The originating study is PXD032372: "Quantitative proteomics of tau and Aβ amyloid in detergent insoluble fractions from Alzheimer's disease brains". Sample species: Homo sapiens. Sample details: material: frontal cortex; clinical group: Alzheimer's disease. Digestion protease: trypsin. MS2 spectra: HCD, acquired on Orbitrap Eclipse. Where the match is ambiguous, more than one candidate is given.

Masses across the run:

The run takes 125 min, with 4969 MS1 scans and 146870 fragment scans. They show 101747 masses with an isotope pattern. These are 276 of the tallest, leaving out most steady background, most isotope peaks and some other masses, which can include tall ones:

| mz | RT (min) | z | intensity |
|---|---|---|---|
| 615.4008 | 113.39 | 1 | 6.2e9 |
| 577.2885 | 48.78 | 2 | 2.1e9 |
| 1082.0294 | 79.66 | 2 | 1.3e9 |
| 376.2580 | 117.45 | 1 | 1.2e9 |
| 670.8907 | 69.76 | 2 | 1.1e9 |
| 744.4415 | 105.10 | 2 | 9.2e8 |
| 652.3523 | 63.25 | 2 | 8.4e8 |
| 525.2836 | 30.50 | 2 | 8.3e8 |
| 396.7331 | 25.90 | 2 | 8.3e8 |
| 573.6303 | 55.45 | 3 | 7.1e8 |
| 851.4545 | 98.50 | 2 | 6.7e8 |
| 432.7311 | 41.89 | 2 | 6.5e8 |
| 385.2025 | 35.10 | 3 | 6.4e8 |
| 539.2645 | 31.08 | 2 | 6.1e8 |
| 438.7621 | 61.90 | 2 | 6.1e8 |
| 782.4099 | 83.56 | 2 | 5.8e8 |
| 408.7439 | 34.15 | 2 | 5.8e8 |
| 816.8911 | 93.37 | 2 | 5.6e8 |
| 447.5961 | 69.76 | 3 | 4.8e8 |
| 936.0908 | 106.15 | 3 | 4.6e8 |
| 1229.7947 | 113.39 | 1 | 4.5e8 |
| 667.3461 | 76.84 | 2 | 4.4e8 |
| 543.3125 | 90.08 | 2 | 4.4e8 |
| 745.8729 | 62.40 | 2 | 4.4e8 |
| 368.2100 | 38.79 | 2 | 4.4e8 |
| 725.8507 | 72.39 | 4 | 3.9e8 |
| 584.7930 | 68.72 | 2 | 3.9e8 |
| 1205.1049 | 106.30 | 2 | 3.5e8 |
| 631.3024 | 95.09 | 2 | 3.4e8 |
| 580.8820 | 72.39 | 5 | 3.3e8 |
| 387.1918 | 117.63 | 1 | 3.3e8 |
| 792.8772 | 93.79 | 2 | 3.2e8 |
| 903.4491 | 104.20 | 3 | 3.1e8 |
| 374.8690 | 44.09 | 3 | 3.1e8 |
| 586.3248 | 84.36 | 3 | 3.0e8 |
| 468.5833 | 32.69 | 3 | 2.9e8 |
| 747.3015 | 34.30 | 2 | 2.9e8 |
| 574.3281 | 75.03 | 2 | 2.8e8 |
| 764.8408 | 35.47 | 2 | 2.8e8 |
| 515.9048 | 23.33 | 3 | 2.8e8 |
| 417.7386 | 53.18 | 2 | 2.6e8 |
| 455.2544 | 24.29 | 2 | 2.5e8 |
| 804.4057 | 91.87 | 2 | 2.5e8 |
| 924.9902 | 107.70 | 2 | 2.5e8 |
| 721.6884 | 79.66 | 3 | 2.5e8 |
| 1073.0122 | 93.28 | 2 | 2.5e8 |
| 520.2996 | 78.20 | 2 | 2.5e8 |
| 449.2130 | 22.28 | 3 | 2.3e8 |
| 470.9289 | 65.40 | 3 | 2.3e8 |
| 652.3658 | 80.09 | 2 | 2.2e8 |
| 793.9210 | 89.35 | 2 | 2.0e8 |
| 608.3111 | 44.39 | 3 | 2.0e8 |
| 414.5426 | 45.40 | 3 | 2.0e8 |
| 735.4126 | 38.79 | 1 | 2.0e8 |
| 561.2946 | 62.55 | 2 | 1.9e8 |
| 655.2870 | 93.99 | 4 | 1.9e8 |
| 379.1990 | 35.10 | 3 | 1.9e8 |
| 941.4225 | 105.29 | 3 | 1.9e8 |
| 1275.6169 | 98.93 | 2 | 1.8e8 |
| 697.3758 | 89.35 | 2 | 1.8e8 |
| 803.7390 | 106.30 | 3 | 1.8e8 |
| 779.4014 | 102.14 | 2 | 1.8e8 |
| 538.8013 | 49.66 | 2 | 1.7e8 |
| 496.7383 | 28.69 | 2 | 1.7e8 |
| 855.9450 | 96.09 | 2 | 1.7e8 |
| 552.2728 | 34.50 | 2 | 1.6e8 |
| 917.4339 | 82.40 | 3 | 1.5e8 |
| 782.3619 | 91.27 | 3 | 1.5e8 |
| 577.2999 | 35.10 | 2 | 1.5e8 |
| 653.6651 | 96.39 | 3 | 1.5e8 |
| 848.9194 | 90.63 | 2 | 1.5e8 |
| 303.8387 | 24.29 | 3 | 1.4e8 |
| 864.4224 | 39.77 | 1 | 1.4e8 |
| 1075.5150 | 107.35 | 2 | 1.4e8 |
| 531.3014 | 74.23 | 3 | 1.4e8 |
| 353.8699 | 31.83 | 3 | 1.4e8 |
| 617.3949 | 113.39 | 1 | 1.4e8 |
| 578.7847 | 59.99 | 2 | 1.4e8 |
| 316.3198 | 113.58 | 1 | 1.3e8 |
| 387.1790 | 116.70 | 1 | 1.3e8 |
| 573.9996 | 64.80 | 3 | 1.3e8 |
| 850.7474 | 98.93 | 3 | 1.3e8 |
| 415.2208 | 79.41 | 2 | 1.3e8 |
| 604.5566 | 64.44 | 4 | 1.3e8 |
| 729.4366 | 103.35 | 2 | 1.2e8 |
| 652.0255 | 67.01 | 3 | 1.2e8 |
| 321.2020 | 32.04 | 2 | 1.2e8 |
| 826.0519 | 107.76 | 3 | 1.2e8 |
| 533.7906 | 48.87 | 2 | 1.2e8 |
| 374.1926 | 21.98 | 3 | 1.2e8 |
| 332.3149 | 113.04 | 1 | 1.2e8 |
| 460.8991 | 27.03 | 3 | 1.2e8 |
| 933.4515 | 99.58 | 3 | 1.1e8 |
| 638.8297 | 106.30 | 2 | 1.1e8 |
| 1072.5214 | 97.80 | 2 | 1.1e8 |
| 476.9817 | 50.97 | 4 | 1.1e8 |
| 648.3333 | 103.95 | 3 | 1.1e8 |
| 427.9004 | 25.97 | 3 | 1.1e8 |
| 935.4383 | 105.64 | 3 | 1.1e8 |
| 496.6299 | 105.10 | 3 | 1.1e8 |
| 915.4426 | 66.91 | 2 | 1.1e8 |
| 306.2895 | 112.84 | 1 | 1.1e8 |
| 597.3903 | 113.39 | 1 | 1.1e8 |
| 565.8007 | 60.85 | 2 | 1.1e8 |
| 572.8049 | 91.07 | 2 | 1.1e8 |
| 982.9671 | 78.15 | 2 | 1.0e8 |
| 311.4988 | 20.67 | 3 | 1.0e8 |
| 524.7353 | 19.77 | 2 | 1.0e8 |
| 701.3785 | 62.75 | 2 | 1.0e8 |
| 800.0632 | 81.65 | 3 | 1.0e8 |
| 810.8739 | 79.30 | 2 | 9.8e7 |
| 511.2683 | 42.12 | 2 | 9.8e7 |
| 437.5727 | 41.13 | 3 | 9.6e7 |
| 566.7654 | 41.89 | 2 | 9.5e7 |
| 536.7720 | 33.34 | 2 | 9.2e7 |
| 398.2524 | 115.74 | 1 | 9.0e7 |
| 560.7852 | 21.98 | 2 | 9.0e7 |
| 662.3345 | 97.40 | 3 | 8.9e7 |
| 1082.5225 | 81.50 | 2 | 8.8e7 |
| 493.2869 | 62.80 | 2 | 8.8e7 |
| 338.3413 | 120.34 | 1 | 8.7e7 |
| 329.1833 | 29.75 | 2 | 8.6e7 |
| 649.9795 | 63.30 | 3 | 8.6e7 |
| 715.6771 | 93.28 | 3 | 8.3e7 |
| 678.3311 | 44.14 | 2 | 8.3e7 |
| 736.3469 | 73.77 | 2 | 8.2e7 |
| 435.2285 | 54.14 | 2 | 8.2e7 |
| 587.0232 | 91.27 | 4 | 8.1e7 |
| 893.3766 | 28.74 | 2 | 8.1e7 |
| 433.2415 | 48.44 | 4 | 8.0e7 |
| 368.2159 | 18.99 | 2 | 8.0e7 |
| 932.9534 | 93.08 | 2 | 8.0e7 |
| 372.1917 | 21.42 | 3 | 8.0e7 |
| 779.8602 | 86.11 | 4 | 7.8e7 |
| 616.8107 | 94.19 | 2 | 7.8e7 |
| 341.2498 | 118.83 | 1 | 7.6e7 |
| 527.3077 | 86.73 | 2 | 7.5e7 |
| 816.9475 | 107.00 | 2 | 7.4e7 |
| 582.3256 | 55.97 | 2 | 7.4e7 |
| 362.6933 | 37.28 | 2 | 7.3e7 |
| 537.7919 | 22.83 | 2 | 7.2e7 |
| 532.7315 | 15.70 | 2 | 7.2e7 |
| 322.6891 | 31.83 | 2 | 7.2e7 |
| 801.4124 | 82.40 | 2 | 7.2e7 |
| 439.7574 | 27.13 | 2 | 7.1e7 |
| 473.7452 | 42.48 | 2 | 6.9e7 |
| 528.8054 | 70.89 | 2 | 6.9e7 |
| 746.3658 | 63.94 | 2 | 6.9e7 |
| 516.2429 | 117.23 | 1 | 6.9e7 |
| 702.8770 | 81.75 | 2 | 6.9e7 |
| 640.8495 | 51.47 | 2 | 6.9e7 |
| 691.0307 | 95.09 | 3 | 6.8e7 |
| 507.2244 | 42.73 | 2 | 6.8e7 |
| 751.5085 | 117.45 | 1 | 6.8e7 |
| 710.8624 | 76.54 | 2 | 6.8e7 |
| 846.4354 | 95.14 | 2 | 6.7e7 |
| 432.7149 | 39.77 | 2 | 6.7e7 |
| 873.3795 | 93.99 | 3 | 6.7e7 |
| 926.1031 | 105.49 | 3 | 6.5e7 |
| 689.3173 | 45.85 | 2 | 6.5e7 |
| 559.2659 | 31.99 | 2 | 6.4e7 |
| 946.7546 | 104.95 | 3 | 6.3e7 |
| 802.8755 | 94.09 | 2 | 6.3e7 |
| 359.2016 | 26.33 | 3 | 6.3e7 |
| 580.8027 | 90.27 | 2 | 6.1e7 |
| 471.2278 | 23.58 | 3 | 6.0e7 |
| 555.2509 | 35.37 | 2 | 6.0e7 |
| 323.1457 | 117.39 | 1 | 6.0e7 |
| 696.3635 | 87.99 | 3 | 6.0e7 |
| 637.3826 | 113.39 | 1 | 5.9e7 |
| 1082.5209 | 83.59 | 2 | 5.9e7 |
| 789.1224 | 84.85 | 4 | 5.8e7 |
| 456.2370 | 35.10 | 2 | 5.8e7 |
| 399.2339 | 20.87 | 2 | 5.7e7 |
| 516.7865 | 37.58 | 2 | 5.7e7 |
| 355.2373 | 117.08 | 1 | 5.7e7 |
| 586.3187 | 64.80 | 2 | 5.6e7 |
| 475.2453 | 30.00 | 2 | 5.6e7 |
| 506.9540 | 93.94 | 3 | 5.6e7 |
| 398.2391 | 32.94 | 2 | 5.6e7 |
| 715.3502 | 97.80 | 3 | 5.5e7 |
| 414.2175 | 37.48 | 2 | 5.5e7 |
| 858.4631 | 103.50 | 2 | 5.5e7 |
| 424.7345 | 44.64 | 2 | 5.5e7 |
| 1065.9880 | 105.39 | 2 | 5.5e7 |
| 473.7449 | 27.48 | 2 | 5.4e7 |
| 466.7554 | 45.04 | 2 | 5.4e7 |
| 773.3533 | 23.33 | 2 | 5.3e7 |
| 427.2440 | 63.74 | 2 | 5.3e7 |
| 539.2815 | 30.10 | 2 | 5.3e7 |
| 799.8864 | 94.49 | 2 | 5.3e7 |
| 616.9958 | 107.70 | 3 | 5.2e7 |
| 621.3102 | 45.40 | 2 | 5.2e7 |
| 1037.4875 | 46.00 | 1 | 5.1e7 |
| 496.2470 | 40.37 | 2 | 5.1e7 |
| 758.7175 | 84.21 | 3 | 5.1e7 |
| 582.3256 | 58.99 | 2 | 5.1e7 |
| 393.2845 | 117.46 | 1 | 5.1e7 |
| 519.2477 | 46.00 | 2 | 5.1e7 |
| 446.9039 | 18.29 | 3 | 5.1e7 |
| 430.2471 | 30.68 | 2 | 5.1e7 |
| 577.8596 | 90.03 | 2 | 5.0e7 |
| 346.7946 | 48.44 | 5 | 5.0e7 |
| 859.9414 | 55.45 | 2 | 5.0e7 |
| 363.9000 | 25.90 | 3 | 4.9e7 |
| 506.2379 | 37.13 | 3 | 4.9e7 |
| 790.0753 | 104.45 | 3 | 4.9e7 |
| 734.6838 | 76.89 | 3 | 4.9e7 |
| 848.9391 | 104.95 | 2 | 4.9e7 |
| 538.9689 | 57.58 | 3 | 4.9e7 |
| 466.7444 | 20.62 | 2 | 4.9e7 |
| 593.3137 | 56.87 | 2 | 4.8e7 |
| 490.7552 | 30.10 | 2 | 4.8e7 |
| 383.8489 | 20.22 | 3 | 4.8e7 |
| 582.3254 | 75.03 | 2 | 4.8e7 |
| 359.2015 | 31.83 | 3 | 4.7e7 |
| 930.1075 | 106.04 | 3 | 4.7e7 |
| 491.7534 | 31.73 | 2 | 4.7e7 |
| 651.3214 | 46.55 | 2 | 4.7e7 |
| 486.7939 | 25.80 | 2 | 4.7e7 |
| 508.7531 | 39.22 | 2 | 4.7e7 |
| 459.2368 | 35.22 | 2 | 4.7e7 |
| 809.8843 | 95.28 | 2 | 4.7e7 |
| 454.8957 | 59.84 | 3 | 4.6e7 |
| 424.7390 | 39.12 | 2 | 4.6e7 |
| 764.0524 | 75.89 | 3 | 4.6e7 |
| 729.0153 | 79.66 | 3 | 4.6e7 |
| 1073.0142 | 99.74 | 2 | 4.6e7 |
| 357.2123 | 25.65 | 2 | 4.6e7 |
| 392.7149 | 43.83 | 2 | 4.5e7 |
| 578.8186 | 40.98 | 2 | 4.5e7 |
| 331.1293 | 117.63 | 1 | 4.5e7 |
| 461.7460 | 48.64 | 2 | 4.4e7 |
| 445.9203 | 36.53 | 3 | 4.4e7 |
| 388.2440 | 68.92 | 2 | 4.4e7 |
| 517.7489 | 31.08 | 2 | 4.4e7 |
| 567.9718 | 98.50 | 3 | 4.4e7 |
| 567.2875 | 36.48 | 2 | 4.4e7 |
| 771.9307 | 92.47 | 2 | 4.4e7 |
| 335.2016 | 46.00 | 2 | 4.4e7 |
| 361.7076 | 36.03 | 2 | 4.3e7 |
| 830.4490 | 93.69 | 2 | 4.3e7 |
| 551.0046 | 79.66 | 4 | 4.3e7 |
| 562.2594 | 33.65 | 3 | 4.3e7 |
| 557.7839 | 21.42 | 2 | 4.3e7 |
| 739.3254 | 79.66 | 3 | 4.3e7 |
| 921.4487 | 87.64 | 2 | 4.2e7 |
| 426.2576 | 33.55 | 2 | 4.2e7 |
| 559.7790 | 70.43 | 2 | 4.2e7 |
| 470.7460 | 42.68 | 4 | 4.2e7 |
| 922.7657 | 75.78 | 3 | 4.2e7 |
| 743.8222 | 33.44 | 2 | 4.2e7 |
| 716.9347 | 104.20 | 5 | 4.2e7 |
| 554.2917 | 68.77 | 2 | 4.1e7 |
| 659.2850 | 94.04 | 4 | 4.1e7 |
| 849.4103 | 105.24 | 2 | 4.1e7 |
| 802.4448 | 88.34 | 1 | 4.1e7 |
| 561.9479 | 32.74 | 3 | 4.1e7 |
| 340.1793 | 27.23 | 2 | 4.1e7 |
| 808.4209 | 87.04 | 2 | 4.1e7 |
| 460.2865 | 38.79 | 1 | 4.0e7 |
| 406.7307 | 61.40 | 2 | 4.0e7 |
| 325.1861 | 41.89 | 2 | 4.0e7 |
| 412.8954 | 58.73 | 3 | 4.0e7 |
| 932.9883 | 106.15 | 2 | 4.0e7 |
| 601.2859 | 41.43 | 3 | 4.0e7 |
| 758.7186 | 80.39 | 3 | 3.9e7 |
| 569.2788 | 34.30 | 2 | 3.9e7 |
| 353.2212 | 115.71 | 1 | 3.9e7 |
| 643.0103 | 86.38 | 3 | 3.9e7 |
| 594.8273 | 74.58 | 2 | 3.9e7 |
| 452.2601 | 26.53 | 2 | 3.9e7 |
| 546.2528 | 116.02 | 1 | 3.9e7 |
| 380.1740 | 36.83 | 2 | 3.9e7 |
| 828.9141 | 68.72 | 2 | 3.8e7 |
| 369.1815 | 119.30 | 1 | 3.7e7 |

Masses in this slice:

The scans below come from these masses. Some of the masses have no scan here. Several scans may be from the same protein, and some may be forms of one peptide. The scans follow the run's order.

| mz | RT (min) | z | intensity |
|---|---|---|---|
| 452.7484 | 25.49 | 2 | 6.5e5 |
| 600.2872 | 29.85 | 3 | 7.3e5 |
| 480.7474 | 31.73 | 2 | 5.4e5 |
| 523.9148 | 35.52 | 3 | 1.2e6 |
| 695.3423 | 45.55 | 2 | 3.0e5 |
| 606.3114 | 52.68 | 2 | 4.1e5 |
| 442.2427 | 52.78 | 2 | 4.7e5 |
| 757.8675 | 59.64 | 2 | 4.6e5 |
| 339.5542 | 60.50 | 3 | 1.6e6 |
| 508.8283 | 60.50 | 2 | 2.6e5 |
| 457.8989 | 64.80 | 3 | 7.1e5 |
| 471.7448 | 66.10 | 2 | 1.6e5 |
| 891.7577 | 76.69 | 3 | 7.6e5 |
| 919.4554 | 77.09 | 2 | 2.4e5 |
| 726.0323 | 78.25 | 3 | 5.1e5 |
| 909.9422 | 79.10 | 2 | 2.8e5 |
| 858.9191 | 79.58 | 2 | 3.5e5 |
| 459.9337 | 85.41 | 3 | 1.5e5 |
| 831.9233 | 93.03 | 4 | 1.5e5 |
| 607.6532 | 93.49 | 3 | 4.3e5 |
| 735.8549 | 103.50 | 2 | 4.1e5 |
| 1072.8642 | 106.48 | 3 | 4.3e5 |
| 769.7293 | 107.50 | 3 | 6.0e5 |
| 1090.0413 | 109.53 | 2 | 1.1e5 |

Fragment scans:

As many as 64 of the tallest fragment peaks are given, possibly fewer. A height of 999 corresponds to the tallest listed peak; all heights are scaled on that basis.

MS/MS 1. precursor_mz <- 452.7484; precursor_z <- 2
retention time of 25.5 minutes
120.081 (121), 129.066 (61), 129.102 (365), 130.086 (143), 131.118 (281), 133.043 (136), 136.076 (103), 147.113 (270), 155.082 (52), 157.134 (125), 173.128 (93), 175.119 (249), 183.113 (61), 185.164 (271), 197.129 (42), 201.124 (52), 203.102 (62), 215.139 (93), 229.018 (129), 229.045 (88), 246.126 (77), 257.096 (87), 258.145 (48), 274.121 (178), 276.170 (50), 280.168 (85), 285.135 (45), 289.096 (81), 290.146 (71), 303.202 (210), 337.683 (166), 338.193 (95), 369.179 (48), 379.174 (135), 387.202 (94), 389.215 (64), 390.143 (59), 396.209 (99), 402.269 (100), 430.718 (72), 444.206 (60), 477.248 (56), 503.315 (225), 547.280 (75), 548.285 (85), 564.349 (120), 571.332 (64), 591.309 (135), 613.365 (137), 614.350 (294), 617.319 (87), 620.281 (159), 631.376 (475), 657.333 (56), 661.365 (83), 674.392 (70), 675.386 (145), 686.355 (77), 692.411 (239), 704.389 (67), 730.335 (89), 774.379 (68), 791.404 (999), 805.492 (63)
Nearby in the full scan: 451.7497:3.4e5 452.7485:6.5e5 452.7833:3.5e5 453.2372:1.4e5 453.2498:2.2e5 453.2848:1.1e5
Fragment assignments: y1+ 147.113 | y3+ 303.202 | y4+ 402.269 | y5+ 503.315 | y6+ 631.376 | y7+ 791.404 | y7++ 396.209 | b2+ 274.121 | y1-H2O+ 129.102 | y1-NH3+ 130.086 | y6-H2O+ 613.365 | y6-NH3+ 614.350 | y7-NH3+ 774.379 | y7-H2O++ 387.202 | a2+ 246.126 | internal-TVG 258.145 | internal-C(+57.02)QT 390.143 | immonium C(cam) 133.043
Proposed peptides:
#1 IC(+57.02)QTVGVK, almost certain

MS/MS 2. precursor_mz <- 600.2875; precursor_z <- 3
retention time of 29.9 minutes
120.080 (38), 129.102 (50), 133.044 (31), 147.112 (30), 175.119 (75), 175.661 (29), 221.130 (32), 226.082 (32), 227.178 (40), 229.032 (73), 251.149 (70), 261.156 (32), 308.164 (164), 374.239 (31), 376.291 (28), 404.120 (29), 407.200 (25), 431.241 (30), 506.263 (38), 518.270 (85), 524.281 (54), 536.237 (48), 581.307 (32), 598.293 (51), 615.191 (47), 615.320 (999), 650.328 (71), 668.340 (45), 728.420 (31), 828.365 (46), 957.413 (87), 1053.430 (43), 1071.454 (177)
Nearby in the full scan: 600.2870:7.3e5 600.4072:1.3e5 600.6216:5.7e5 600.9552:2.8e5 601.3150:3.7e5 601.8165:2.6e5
Fragment assignments: y1+ 175.119 | y3+ 431.241 | y4+ 518.270 | y5+ 615.320 | y5++ 308.164 | b2+ 251.149 | b5+ 524.281 | b6+ 581.307 | b7+ 668.340 | b8+ 828.365 | b9+ 957.413 | b10+ 1071.454 | b10++ 536.237 | y5-NH3+ 598.293 | b4-H2O+ 407.200 | b5-H2O+ 506.263 | b7-H2O+ 650.328 | b10-H2O+ 1053.430 | immonium C(cam) 133.044
Proposed peptides:
#1 IHSSVGSC(+57.02)ENIPSQQR, almost certain

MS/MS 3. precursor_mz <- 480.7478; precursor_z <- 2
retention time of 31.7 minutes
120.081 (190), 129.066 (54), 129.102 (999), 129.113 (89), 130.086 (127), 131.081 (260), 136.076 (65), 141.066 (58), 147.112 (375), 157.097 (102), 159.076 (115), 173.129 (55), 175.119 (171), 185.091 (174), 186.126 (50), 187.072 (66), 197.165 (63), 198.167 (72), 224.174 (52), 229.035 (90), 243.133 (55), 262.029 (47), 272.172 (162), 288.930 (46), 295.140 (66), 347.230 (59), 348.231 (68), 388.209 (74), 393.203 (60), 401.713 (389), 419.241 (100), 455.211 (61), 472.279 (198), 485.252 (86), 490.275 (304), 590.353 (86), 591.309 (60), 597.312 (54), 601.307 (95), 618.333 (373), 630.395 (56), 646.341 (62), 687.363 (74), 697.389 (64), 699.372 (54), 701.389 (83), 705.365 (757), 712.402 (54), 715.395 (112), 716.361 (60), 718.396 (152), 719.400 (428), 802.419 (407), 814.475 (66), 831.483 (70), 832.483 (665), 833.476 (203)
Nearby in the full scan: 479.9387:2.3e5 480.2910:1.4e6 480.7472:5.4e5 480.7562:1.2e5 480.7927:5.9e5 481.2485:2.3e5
Fragment assignments: y1+ 175.119 | y2+ 272.172 | y3+ 419.241 | y4+ 490.275 | y5+ 618.333 | y6+ 705.365 | y7+ 802.419 | y7++ 401.713 | b2+ 159.076 | y5-NH3+ 601.307 | y7-NH3++ 393.203 | b2-H2O+ 141.066 | a2+ 131.081 | immonium F 120.081 | immonium R 129.113
Proposed peptides:
#1 SAPSQAFPR, almost certain

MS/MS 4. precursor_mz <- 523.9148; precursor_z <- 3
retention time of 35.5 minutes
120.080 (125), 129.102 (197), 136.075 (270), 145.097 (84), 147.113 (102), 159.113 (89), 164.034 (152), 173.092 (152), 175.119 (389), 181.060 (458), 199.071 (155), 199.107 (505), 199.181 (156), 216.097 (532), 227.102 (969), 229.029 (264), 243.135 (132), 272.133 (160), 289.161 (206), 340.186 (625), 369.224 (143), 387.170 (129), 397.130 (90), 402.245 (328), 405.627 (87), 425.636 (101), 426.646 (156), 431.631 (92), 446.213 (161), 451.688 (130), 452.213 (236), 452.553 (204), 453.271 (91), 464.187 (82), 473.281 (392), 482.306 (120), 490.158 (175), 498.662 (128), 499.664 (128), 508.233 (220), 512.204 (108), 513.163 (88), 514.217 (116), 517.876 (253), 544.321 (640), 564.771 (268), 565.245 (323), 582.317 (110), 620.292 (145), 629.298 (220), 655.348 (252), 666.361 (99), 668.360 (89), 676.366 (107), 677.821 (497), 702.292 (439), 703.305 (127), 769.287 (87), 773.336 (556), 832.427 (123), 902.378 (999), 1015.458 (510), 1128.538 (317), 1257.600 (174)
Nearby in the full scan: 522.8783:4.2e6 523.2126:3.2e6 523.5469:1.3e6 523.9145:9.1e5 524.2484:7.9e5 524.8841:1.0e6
Fragment assignments: y1+ 175.119 | y3+ 464.187 | y4+ 565.245 | y5+ 702.292 | y6+ 773.336 | y6++ 387.170 | y7+ 902.378 | y7++ 451.688 | y8+ 1015.458 | y8++ 508.233 | y9+ 1128.538 | y9++ 564.771 | y10+ 1257.600 | y10++ 629.298 | y11++ 677.821 | b2+ 216.097 | b6+ 668.360 | y10-H2O++ 620.292 | b2-NH3+ 199.071 | internal-PEL 340.186 | internal-PELI 453.271
Proposed peptides:
#1 SQPELIEAHTC(+57.02)ER, almost certain

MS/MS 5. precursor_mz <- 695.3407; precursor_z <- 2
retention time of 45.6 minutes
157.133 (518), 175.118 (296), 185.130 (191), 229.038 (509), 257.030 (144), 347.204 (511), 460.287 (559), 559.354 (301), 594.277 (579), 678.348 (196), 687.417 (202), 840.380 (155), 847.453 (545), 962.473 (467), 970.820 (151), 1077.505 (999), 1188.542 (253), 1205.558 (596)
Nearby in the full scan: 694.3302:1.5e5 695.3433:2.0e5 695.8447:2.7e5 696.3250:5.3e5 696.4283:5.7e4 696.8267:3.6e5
Fragment assignments: y1+ 175.118 | y3+ 347.204 | y4+ 460.287 | y5+ 559.354 | y6+ 687.417 | y7+ 847.453 | y8+ 962.473 | y9+ 1077.505 | y10+ 1205.558 | b2+ 185.130 | y10-NH3+ 1188.542 | y10-H2O++ 594.277 | a2+ 157.133
Proposed peptides:
#1 AIQDDC(+57.02)QVITAR, almost certain

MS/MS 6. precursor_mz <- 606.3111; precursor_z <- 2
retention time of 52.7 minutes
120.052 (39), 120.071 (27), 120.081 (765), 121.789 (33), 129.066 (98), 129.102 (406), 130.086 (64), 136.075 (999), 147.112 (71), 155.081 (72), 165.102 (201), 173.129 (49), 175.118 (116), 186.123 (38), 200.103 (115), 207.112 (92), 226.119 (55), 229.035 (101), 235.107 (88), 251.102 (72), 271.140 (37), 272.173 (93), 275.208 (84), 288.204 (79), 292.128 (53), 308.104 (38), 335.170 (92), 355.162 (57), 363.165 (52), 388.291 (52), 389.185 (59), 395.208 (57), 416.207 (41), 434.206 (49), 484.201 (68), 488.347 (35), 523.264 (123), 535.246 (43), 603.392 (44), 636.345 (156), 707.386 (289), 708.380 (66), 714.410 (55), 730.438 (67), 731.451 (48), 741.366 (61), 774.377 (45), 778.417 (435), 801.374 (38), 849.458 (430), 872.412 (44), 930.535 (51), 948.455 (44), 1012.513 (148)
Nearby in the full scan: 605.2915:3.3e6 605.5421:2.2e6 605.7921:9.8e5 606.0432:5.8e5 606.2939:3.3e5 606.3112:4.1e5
Fragment assignments: y1+ 175.118 | y3+ 395.208 | y4+ 523.264 | y5+ 636.345 | y6+ 707.386 | y7+ 778.417 | y8+ 849.458 | y9+ 1012.513 | b2+ 129.066 | b3+ 200.103 | b4+ 363.165 | b5+ 434.206 | a4+ 335.170 | internal-AY-CO 207.112 | internal-AY 235.107 | internal-GAY 292.128 | immonium Y 136.075
Proposed peptides:
#1 AGAYAAALQGYR, almost certain

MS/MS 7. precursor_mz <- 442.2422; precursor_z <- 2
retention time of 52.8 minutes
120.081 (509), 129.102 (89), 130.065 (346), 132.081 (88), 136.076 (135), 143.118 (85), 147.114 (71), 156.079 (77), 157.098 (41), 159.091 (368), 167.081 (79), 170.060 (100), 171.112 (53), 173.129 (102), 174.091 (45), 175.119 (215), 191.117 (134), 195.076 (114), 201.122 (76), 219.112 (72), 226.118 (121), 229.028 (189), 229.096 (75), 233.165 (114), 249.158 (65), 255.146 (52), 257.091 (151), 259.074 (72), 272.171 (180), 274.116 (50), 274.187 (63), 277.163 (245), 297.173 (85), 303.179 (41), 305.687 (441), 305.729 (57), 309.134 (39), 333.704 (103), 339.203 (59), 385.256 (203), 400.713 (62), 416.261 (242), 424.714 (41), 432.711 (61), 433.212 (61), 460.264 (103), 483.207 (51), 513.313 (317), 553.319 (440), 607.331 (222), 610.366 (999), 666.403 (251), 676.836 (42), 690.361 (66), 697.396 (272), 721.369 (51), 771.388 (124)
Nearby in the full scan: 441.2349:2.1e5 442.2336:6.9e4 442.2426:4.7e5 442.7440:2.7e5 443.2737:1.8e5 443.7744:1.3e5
Fragment assignments: y1+ 175.119 | y2+ 272.171 | y3+ 385.256 | y4+ 513.313 | y5+ 610.366 | y5++ 305.687 | y6+ 697.396 | b2+ 274.116 | y2-NH3+ 255.146 | y5-NH3++ 297.173 | internal-PQI 339.203 | immonium W 159.091
Proposed peptides:
#1 WSPQIPR, almost certain

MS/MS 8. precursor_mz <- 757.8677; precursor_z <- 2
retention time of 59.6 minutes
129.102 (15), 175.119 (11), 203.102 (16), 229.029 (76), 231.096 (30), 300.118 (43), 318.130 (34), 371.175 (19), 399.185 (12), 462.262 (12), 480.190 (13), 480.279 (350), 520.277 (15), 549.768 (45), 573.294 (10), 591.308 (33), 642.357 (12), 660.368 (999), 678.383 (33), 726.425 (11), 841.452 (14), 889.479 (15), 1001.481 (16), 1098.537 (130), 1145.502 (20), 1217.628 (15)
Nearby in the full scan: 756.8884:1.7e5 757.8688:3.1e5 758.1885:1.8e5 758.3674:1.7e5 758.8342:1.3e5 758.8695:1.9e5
Fragment assignments: y1+ 175.119 | y6+ 726.425 | y7+ 841.452 | y8+ 1001.481 | y9+ 1098.537 | y9++ 549.768 | b2+ 231.096 | b3+ 318.130 | b3-H2O+ 300.118 | b4-H2O+ 399.185 | a2+ 203.102
Proposed peptides:
#1 TESVPC(+57.02)DINNPLR, almost certain

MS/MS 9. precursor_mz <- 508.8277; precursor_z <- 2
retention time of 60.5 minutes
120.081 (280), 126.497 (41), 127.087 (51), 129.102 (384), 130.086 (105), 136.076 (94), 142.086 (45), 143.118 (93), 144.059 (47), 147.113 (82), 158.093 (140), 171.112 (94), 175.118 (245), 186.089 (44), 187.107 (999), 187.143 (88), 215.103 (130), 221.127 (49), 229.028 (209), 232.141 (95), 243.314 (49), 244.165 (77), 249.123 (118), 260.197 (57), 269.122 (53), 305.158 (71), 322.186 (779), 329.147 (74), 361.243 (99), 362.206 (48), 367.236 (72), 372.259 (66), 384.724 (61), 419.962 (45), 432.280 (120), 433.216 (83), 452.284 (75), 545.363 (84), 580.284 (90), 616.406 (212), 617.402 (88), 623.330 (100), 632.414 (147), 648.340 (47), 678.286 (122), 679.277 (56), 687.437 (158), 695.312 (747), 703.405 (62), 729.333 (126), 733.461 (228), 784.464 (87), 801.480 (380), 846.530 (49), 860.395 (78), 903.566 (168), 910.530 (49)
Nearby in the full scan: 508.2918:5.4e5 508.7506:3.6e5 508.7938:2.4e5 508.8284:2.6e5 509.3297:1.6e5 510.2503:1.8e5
Fragment assignments: y1+ 147.113 | y2+ 244.165 | y3+ 372.259 | y5+ 632.414 | y6+ 733.461 | y6++ 367.236 | y8+ 903.566 | y8++ 452.284 | b2+ 171.112 | y1-H2O+ 129.102 | y1-NH3+ 130.086 | a2+ 143.118 | immonium F 120.081
Proposed peptides:
#1 LGLTFLKPK, almost certain

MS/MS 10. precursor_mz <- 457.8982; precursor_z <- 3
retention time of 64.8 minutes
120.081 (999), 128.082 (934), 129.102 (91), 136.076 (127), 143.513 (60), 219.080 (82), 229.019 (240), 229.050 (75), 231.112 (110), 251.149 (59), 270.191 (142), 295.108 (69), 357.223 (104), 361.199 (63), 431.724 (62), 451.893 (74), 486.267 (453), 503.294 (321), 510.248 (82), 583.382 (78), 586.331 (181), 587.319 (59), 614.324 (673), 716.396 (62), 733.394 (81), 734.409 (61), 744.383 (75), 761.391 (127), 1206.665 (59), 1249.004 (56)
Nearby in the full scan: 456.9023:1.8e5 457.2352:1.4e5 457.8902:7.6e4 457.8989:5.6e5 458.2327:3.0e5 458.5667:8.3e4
Fragment assignments: b2+ 270.191 | b3+ 357.223 | b4+ 486.267 | b5+ 614.324 | b6+ 761.391 | a5+ 586.331 | a6+ 733.394 | prec-H2O+++ 451.893 | immonium F 120.081
Proposed peptides:
#1 RISEQFSAMFR, almost certain

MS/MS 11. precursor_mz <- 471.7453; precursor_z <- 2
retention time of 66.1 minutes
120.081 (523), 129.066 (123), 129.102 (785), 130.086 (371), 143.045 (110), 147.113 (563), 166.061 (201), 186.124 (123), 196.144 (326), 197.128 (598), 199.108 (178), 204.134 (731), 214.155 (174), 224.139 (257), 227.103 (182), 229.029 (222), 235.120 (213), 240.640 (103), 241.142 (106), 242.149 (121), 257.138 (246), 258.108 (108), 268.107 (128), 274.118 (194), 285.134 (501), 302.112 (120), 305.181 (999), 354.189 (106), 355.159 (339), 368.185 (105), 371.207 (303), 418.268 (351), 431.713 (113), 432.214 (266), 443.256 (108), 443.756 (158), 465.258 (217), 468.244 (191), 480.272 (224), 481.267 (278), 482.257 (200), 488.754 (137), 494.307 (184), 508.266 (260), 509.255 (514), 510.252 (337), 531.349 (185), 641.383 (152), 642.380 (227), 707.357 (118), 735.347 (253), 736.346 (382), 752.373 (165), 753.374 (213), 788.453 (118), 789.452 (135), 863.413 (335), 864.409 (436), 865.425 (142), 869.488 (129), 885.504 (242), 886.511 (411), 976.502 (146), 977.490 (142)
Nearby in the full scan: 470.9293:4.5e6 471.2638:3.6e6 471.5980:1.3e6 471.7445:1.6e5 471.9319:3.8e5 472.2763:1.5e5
Fragment assignments: y1+ 147.113 | y4+ 494.307 | y5+ 641.383 | b2+ 302.112 | y1-H2O+ 129.102 | y1-NH3+ 130.086 | a2+ 274.118 | immonium F 120.081
Proposed peptides:
#1 DWFPHIK, about even
Likely interfering peptide: QLFHPEQLITGK, charge 3, m/z 470.93; its peaks: y2+ 204.134 | b2+ 242.149 | y3+ 305.181 | y4+ 418.268 | y5+ 531.349 | b6+ 752.373 | y7+ 788.453 | y8+ 885.504

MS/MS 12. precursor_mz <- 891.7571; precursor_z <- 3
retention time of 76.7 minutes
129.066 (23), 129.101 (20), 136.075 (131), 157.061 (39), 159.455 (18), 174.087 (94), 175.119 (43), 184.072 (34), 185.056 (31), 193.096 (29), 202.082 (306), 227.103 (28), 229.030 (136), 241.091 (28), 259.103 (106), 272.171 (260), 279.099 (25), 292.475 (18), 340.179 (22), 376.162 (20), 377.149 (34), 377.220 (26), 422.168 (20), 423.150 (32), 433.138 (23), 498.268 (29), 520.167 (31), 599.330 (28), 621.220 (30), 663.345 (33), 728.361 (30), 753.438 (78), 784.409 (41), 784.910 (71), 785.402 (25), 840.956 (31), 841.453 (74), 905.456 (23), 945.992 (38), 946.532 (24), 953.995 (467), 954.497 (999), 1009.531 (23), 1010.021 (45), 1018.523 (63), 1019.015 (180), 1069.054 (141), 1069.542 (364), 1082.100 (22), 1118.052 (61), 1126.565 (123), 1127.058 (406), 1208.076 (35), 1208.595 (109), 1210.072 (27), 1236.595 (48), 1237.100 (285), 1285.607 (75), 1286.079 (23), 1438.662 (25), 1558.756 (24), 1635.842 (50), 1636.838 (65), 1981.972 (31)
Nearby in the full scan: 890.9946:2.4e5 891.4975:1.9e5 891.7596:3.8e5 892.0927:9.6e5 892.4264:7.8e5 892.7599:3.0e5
Fragment assignments: y1+ 175.119 | y2+ 272.171 | y4+ 498.268 | y6+ 753.438 | y6++ 377.220 | y11++ 663.345 | y13++ 784.409 | y14++ 840.956 | y15++ 905.456 | y16++ 953.995 | y17++ 1018.523 | y18++ 1069.054 | y19++ 1126.565 | y20++ 1208.076 | y21++ 1236.595 | b2+ 202.082 | b3+ 259.103 | b4+ 422.168 | y17-H2O++ 1009.531 | y17-NH3++ 1010.021 | y19-NH3++ 1118.052 | b2-H2O+ 184.072 | b2-NH3+ 185.056 | b3-H2O+ 241.091 | b5-NH3+ 520.167 | b6-NH3+ 621.220 | a2+ 174.087 | internal-EP 227.103 | internal-YD 279.099 | internal-SGYD 423.150 | immonium Y 136.075 | y13++ isotope 784.910 | y16++ isotope 954.497
Proposed peptides:
#1 NSGYDTEPEIIEETNIDRVPEPR, almost certain

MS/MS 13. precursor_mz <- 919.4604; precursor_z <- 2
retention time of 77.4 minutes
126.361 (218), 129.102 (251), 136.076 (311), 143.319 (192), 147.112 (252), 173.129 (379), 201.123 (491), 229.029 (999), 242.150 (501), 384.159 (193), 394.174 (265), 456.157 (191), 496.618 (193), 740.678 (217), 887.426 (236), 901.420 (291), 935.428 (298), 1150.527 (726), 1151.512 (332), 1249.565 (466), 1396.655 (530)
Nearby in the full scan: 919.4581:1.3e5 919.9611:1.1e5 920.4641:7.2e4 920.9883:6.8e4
Fragment assignments: y1+ 147.112 | y3+ 394.174 | y8+ 935.428 | y10+ 1150.527 | y11+ 1249.565 | y12+ 1396.655 | b2+ 201.123 | y1-H2O+ 129.102 | a2+ 173.129 | internal-LQ 242.150
Proposed peptides:
#1 TVLQFVSQADNIQSC(+57.02)K, highly likely

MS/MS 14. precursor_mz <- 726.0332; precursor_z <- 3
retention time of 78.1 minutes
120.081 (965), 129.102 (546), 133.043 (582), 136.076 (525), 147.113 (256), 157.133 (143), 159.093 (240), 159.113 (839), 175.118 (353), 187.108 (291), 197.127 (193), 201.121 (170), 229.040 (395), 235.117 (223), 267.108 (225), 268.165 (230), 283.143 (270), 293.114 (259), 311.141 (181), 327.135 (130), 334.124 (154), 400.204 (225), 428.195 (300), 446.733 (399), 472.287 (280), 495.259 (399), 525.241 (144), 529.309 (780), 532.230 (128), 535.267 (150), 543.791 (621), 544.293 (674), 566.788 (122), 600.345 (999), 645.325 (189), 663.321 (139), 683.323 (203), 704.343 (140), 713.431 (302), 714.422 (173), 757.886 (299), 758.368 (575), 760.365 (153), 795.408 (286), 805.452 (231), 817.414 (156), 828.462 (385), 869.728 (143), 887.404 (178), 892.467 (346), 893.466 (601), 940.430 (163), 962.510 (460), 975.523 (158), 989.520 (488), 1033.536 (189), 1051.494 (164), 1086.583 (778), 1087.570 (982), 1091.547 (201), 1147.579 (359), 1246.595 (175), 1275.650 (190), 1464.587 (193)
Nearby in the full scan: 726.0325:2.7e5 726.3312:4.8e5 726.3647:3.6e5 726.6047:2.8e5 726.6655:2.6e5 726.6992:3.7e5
Fragment assignments: y1+ 175.118 | y7+ 795.408 | y8+ 892.467 | y8++ 446.733 | y9+ 989.520 | y9++ 495.259 | y10+ 1086.583 | y10++ 543.791 | y11+ 1246.595 | b8+ 817.414 | y10-NH3++ 535.267 | b2-H2O+ 197.127 | b6-H2O+ 645.325 | internal-PGL 268.165 | internal-PGLC(+57.02) 428.195 | immonium C(cam) 133.043 | immonium Y 136.076 | y10++ isotope 544.293
Proposed peptides:
#1 LTVDAYPGLC(+57.02)PPPPLESGHR, highly likely

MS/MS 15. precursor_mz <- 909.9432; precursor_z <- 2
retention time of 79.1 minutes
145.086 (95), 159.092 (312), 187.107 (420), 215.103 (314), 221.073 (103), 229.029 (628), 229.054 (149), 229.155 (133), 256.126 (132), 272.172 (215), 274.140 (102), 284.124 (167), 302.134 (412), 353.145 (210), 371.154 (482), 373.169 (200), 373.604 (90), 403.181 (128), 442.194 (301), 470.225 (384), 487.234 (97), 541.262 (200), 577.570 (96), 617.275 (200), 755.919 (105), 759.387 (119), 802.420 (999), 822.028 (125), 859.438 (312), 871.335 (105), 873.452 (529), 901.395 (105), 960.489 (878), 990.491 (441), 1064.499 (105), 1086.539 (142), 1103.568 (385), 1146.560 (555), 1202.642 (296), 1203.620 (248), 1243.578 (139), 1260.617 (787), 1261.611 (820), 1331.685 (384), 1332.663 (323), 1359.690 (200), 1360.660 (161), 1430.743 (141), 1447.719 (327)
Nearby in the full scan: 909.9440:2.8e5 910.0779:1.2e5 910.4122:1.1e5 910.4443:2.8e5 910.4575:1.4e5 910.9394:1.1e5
Fragment assignments: y2+ 272.172 | y7+ 802.420 | y8+ 873.452 | y9+ 960.489 | y10+ 1146.560 | y11+ 1260.617 | y12+ 1359.690 | y14++ 759.387 | b3+ 302.134 | b4+ 373.169 | y11-NH3+ 1243.578 | b3-H2O+ 284.124 | b5-H2O+ 442.194 | b6-H2O+ 541.262 | a3+ 274.140 | internal-SV 187.107 | immonium W 159.092 | y11+ isotope 1261.611
Proposed peptides:
#1 SDVASVNWSAPSQAFPR, almost certain
Likely interfering peptide: DVSSVEVLMNYHQGLK, charge 2, m/z 909.96; its peaks: b2+ 215.103 | b6+ 617.275 | y7+ 859.438 | y9+ 1103.568 | y10+ 1202.642 | y11+ 1331.685 | y12+ 1430.743

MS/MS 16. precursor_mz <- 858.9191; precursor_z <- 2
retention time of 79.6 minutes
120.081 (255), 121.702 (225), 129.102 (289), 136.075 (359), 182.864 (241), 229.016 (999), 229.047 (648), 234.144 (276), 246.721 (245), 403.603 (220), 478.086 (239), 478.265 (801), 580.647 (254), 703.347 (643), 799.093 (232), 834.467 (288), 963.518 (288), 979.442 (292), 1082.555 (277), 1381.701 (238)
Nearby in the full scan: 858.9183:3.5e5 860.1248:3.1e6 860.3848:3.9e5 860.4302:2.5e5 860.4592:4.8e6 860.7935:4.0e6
Fragment assignments: y2+ 234.144 | y4+ 478.265 | y7+ 834.467 | y8+ 963.518 | y12++ 703.347 | y1-H2O+ 129.102 | immonium F 120.081
Proposed peptides:
#1 (-17.03)-QLSPDTEEDKLPFSK, highly likely

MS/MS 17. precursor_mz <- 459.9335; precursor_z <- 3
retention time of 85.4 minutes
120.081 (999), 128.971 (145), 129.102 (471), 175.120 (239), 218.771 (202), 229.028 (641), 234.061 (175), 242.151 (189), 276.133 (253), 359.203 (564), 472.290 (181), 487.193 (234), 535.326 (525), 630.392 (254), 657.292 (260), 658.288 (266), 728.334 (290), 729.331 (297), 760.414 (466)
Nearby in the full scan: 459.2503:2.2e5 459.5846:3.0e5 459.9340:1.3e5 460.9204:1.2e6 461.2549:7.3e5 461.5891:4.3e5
Fragment assignments: y1+ 175.120 | y3+ 359.203 | y4+ 472.290 | b5+ 630.392 | immonium F 120.081
Proposed peptides:
#1 KLQFLFELPSR, highly likely

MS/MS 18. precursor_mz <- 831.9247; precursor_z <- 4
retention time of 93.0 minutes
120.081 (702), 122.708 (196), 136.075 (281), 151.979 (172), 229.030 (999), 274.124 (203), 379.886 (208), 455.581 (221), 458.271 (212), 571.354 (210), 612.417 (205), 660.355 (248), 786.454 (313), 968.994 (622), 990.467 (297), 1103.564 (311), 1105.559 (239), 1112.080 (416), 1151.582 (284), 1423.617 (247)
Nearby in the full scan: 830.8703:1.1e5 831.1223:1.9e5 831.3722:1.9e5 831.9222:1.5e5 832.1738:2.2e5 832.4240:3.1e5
Fragment assignments: y4+ 458.271 | y5+ 571.354 | y18++ 968.994 | b10+ 1103.564 | immonium F 120.081
Proposed peptides:
#1 SFFVGHAPFLPSTPPVHTEANFSANTLSVPR, about even

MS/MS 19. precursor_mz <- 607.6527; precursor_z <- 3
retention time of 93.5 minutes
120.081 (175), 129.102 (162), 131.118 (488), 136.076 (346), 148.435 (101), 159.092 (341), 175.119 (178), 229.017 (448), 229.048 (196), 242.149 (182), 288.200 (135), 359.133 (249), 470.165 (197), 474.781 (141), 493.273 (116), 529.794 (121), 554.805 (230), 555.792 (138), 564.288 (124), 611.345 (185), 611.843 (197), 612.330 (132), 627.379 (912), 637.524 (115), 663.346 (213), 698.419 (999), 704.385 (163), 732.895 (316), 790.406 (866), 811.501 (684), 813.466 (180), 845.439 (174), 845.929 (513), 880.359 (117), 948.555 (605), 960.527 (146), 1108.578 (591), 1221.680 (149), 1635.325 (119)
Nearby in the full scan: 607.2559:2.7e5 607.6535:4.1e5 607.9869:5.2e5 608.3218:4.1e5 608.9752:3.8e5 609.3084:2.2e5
Fragment assignments: y1+ 175.119 | y2+ 288.200 | y5+ 627.379 | y6+ 698.419 | y7+ 811.501 | y8+ 948.555 | y8++ 474.781 | y9+ 1108.578 | y9++ 554.805 | y10+ 1221.680 | y10++ 611.345 | y11++ 704.385 | y12++ 732.895 | y13++ 790.406 | b2+ 242.149 | y14-H2O++ 845.439 | y14-NH3++ 845.929 | internal-N(+0.98)GW 359.133 | immonium W 159.092 | y10++ isotope 611.843
Proposed peptides:
#1 IQN(+0.98)GWLC(+57.02)HLAPEIIR, highly likely

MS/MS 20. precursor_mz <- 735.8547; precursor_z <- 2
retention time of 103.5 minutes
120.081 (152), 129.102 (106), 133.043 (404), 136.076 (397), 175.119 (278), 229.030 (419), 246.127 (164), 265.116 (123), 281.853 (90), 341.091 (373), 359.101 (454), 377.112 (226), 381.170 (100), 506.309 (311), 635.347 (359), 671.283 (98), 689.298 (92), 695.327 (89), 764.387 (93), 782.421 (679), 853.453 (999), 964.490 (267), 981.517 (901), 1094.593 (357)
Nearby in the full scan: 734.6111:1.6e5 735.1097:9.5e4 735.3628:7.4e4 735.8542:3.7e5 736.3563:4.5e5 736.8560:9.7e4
Fragment assignments: y1+ 175.119 | y4+ 506.309 | y5+ 635.347 | y6+ 782.421 | y7+ 853.453 | y8+ 981.517 | y9+ 1094.593 | b3+ 377.112 | b6+ 689.298 | y8-NH3+ 964.490 | b3-H2O+ 359.101 | b6-H2O+ 671.283 | immonium F 120.081 | immonium C(cam) 133.043
Proposed peptides:
#1 ESC(+57.02)LQAFEAFLR, almost certain

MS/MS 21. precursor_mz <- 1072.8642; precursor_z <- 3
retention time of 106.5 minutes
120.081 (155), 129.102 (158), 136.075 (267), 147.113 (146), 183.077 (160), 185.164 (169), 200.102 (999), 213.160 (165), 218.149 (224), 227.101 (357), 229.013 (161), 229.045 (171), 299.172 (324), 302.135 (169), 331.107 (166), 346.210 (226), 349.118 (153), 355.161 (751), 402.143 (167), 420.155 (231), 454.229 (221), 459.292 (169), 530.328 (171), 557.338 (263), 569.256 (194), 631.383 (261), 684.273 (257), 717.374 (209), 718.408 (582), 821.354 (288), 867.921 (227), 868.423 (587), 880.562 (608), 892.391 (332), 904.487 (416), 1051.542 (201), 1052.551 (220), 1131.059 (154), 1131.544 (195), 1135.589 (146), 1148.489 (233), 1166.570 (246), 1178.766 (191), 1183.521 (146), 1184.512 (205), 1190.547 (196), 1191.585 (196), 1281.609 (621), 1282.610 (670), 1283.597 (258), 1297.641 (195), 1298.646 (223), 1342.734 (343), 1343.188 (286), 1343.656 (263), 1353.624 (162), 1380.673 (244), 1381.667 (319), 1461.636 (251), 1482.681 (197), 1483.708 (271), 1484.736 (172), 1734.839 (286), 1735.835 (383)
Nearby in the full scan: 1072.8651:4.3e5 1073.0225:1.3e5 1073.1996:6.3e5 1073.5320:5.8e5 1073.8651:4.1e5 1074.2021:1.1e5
Fragment assignments: y1+ 147.113 | y6+ 717.374 | y11+ 1297.641 | y20++ 1131.059 | b2+ 213.160 | y1-H2O+ 129.102 | y24-NH3++ 1343.656 | b24-NH3++ 1298.646 | a2+ 185.164 | immonium F 120.081
Proposed peptides:
#1 VLTEAVDDITSVDDFLSVSENHILEDVNK, about even

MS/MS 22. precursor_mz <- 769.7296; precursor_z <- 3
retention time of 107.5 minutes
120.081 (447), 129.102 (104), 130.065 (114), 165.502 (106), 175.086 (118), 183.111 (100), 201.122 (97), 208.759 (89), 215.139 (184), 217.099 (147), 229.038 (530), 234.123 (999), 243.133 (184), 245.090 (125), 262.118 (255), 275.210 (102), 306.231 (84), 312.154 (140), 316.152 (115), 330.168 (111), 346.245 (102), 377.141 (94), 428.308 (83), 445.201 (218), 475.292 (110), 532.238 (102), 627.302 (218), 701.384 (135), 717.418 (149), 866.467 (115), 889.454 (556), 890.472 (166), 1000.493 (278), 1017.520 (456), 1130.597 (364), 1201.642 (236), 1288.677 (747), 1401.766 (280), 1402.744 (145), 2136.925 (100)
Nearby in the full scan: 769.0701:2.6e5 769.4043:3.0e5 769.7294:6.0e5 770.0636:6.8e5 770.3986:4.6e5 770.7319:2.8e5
Fragment assignments: y2+ 275.210 | y3+ 346.245 | y4+ 475.292 | y6+ 717.418 | y8+ 889.454 | y9+ 1017.520 | y10+ 1130.597 | y11+ 1201.642 | y12+ 1288.677 | y13+ 1401.766 | y13++ 701.384 | b2+ 262.118 | b3+ 377.141 | y1-H2O+ 129.102 | y9-NH3+ 1000.493 | b2-NH3+ 245.090 | a2+ 234.123 | internal-SL 201.122 | internal-LE-CO 215.139 | internal-LE 243.133 | internal-SLE-H2O 312.154 | internal-DSL 316.152 | internal-SLE 330.168 | immonium F 120.081
Proposed peptides:
#1 NFDSLESLISAIQGDIEEAKK, almost certain

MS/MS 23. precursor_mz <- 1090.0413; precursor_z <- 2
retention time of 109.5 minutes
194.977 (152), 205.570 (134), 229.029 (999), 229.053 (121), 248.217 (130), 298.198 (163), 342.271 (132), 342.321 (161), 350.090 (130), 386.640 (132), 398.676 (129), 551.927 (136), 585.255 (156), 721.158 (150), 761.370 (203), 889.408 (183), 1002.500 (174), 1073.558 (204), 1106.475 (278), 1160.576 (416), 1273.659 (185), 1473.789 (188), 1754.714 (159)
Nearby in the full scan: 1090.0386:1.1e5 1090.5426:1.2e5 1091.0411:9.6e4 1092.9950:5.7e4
Relative to scan 22, this peptide measures about 128.10 Da lighter. Shifted by that mass: scan 22's y8+ to 761.370 (y7+ here), y10+ to 1002.500 (y9+ here), y11+ to 1073.558 (y10+ here), y12+ to 1160.576 (y11+ here), y13+ to 1273.659 (y12+ here).
Fragment assignments: y7+ 761.370 | y9+ 1002.500 | y10+ 1073.558 | y11+ 1160.576 | y12+ 1273.659 | y14+ 1473.789 | b8-NH3+ 889.408
Proposed peptides:
#1 NFDSLESLISAIQGDIEEAK, highly likely

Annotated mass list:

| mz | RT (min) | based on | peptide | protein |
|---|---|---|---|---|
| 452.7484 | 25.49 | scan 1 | IC(+57.02)QTVGVK | TBCD |
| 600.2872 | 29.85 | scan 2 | IHSSVGSC(+57.02)ENIPSQQR | KSR2 |
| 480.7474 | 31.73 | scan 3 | SAPSQAFPR | TBCD |
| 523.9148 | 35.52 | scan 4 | SQPELIEAHTC(+57.02)ER | TBCD |
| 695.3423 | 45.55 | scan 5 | AIQDDC(+57.02)QVITAR | VPS51 |
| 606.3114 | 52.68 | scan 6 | AGAYAAALQGYR | SNX15 |
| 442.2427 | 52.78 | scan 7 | WSPQIPR | KSR2 |
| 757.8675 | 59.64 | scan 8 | TESVPC(+57.02)DINNPLR | KSR2 |
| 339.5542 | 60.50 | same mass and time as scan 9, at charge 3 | LGLTFLKPK | TBCD |
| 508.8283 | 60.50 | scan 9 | LGLTFLKPK | TBCD |
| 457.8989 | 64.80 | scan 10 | RISEQFSAMFR | TUBB6 |
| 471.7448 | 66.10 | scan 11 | DWFPHIK (only a guess) | DIP2C, if the peptide is right |
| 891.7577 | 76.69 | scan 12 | NSGYDTEPEIIEETNIDRVPEPR | KIAA1549L |
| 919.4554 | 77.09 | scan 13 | TVLQFVSQADNIQSC(+57.02)K | KIAA1549L |
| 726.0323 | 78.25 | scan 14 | LTVDAYPGLC(+57.02)PPPPLESGHR | KSR2 |
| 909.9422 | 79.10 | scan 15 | SDVASVNWSAPSQAFPR | TBCD |
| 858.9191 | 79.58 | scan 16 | (-17.03)-QLSPDTEEDKLPFSK | KSR2 |
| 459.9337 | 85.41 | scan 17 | KLQFLFELPSR | VPS51 |
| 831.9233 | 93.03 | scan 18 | SFFVGHAPFLPSTPPVHTEANFSANTLSVPR (uncertain) | KSR2, if the peptide is right |
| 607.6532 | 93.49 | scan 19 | IQN(+0.98)GWLC(+57.02)HLAPEIIR | KSR2 |
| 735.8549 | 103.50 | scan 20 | ESC(+57.02)LQAFEAFLR | CAND2 |
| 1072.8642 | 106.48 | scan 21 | VLTEAVDDITSVDDFLSVSENHILEDVNK (uncertain) | CTNNA2, if the peptide is right |
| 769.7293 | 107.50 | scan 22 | NFDSLESLISAIQGDIEEAKK | RFK |
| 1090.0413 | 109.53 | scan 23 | NFDSLESLISAIQGDIEEAK | RFK |

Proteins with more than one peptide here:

- Scans 1, 3, 4, 9 and 15: 5 peptides of Tubulin-specific chaperone D (TBCD, Q9BTW9). These scans cover residues 304-312, 825-832, 889-901 and 952-968 of its 1192 residues.
- Scans 2, 7, 8, 14, 16 and 19: 6 peptides of Kinase suppressor of Ras 2 (KSR2, Q6VAB6). These scans cover residues 227-246, 341-356, 398-404, 472-484 and 824-853 of its 950 residues. Scan 18 may belong here too.
- Scans 5 and 17: 2 peptides of Vacuolar protein sorting-associated protein 51 homolog (VPS51, Q9UID3). These scans cover residues 176-186 and 221-232 of its 782 residues.
- Scans 12 and 13: 2 peptides of UPF0606 protein KIAA1549L (KIAA1549L, Q6ZVL6). These scans cover residues 943-958 and 1502-1524 of its 1849 residues.
- Scans 22 and 23: 2 peptides of Riboflavin kinase (RFK, Q969G6). These scans cover residues 108-128 of its 155 residues.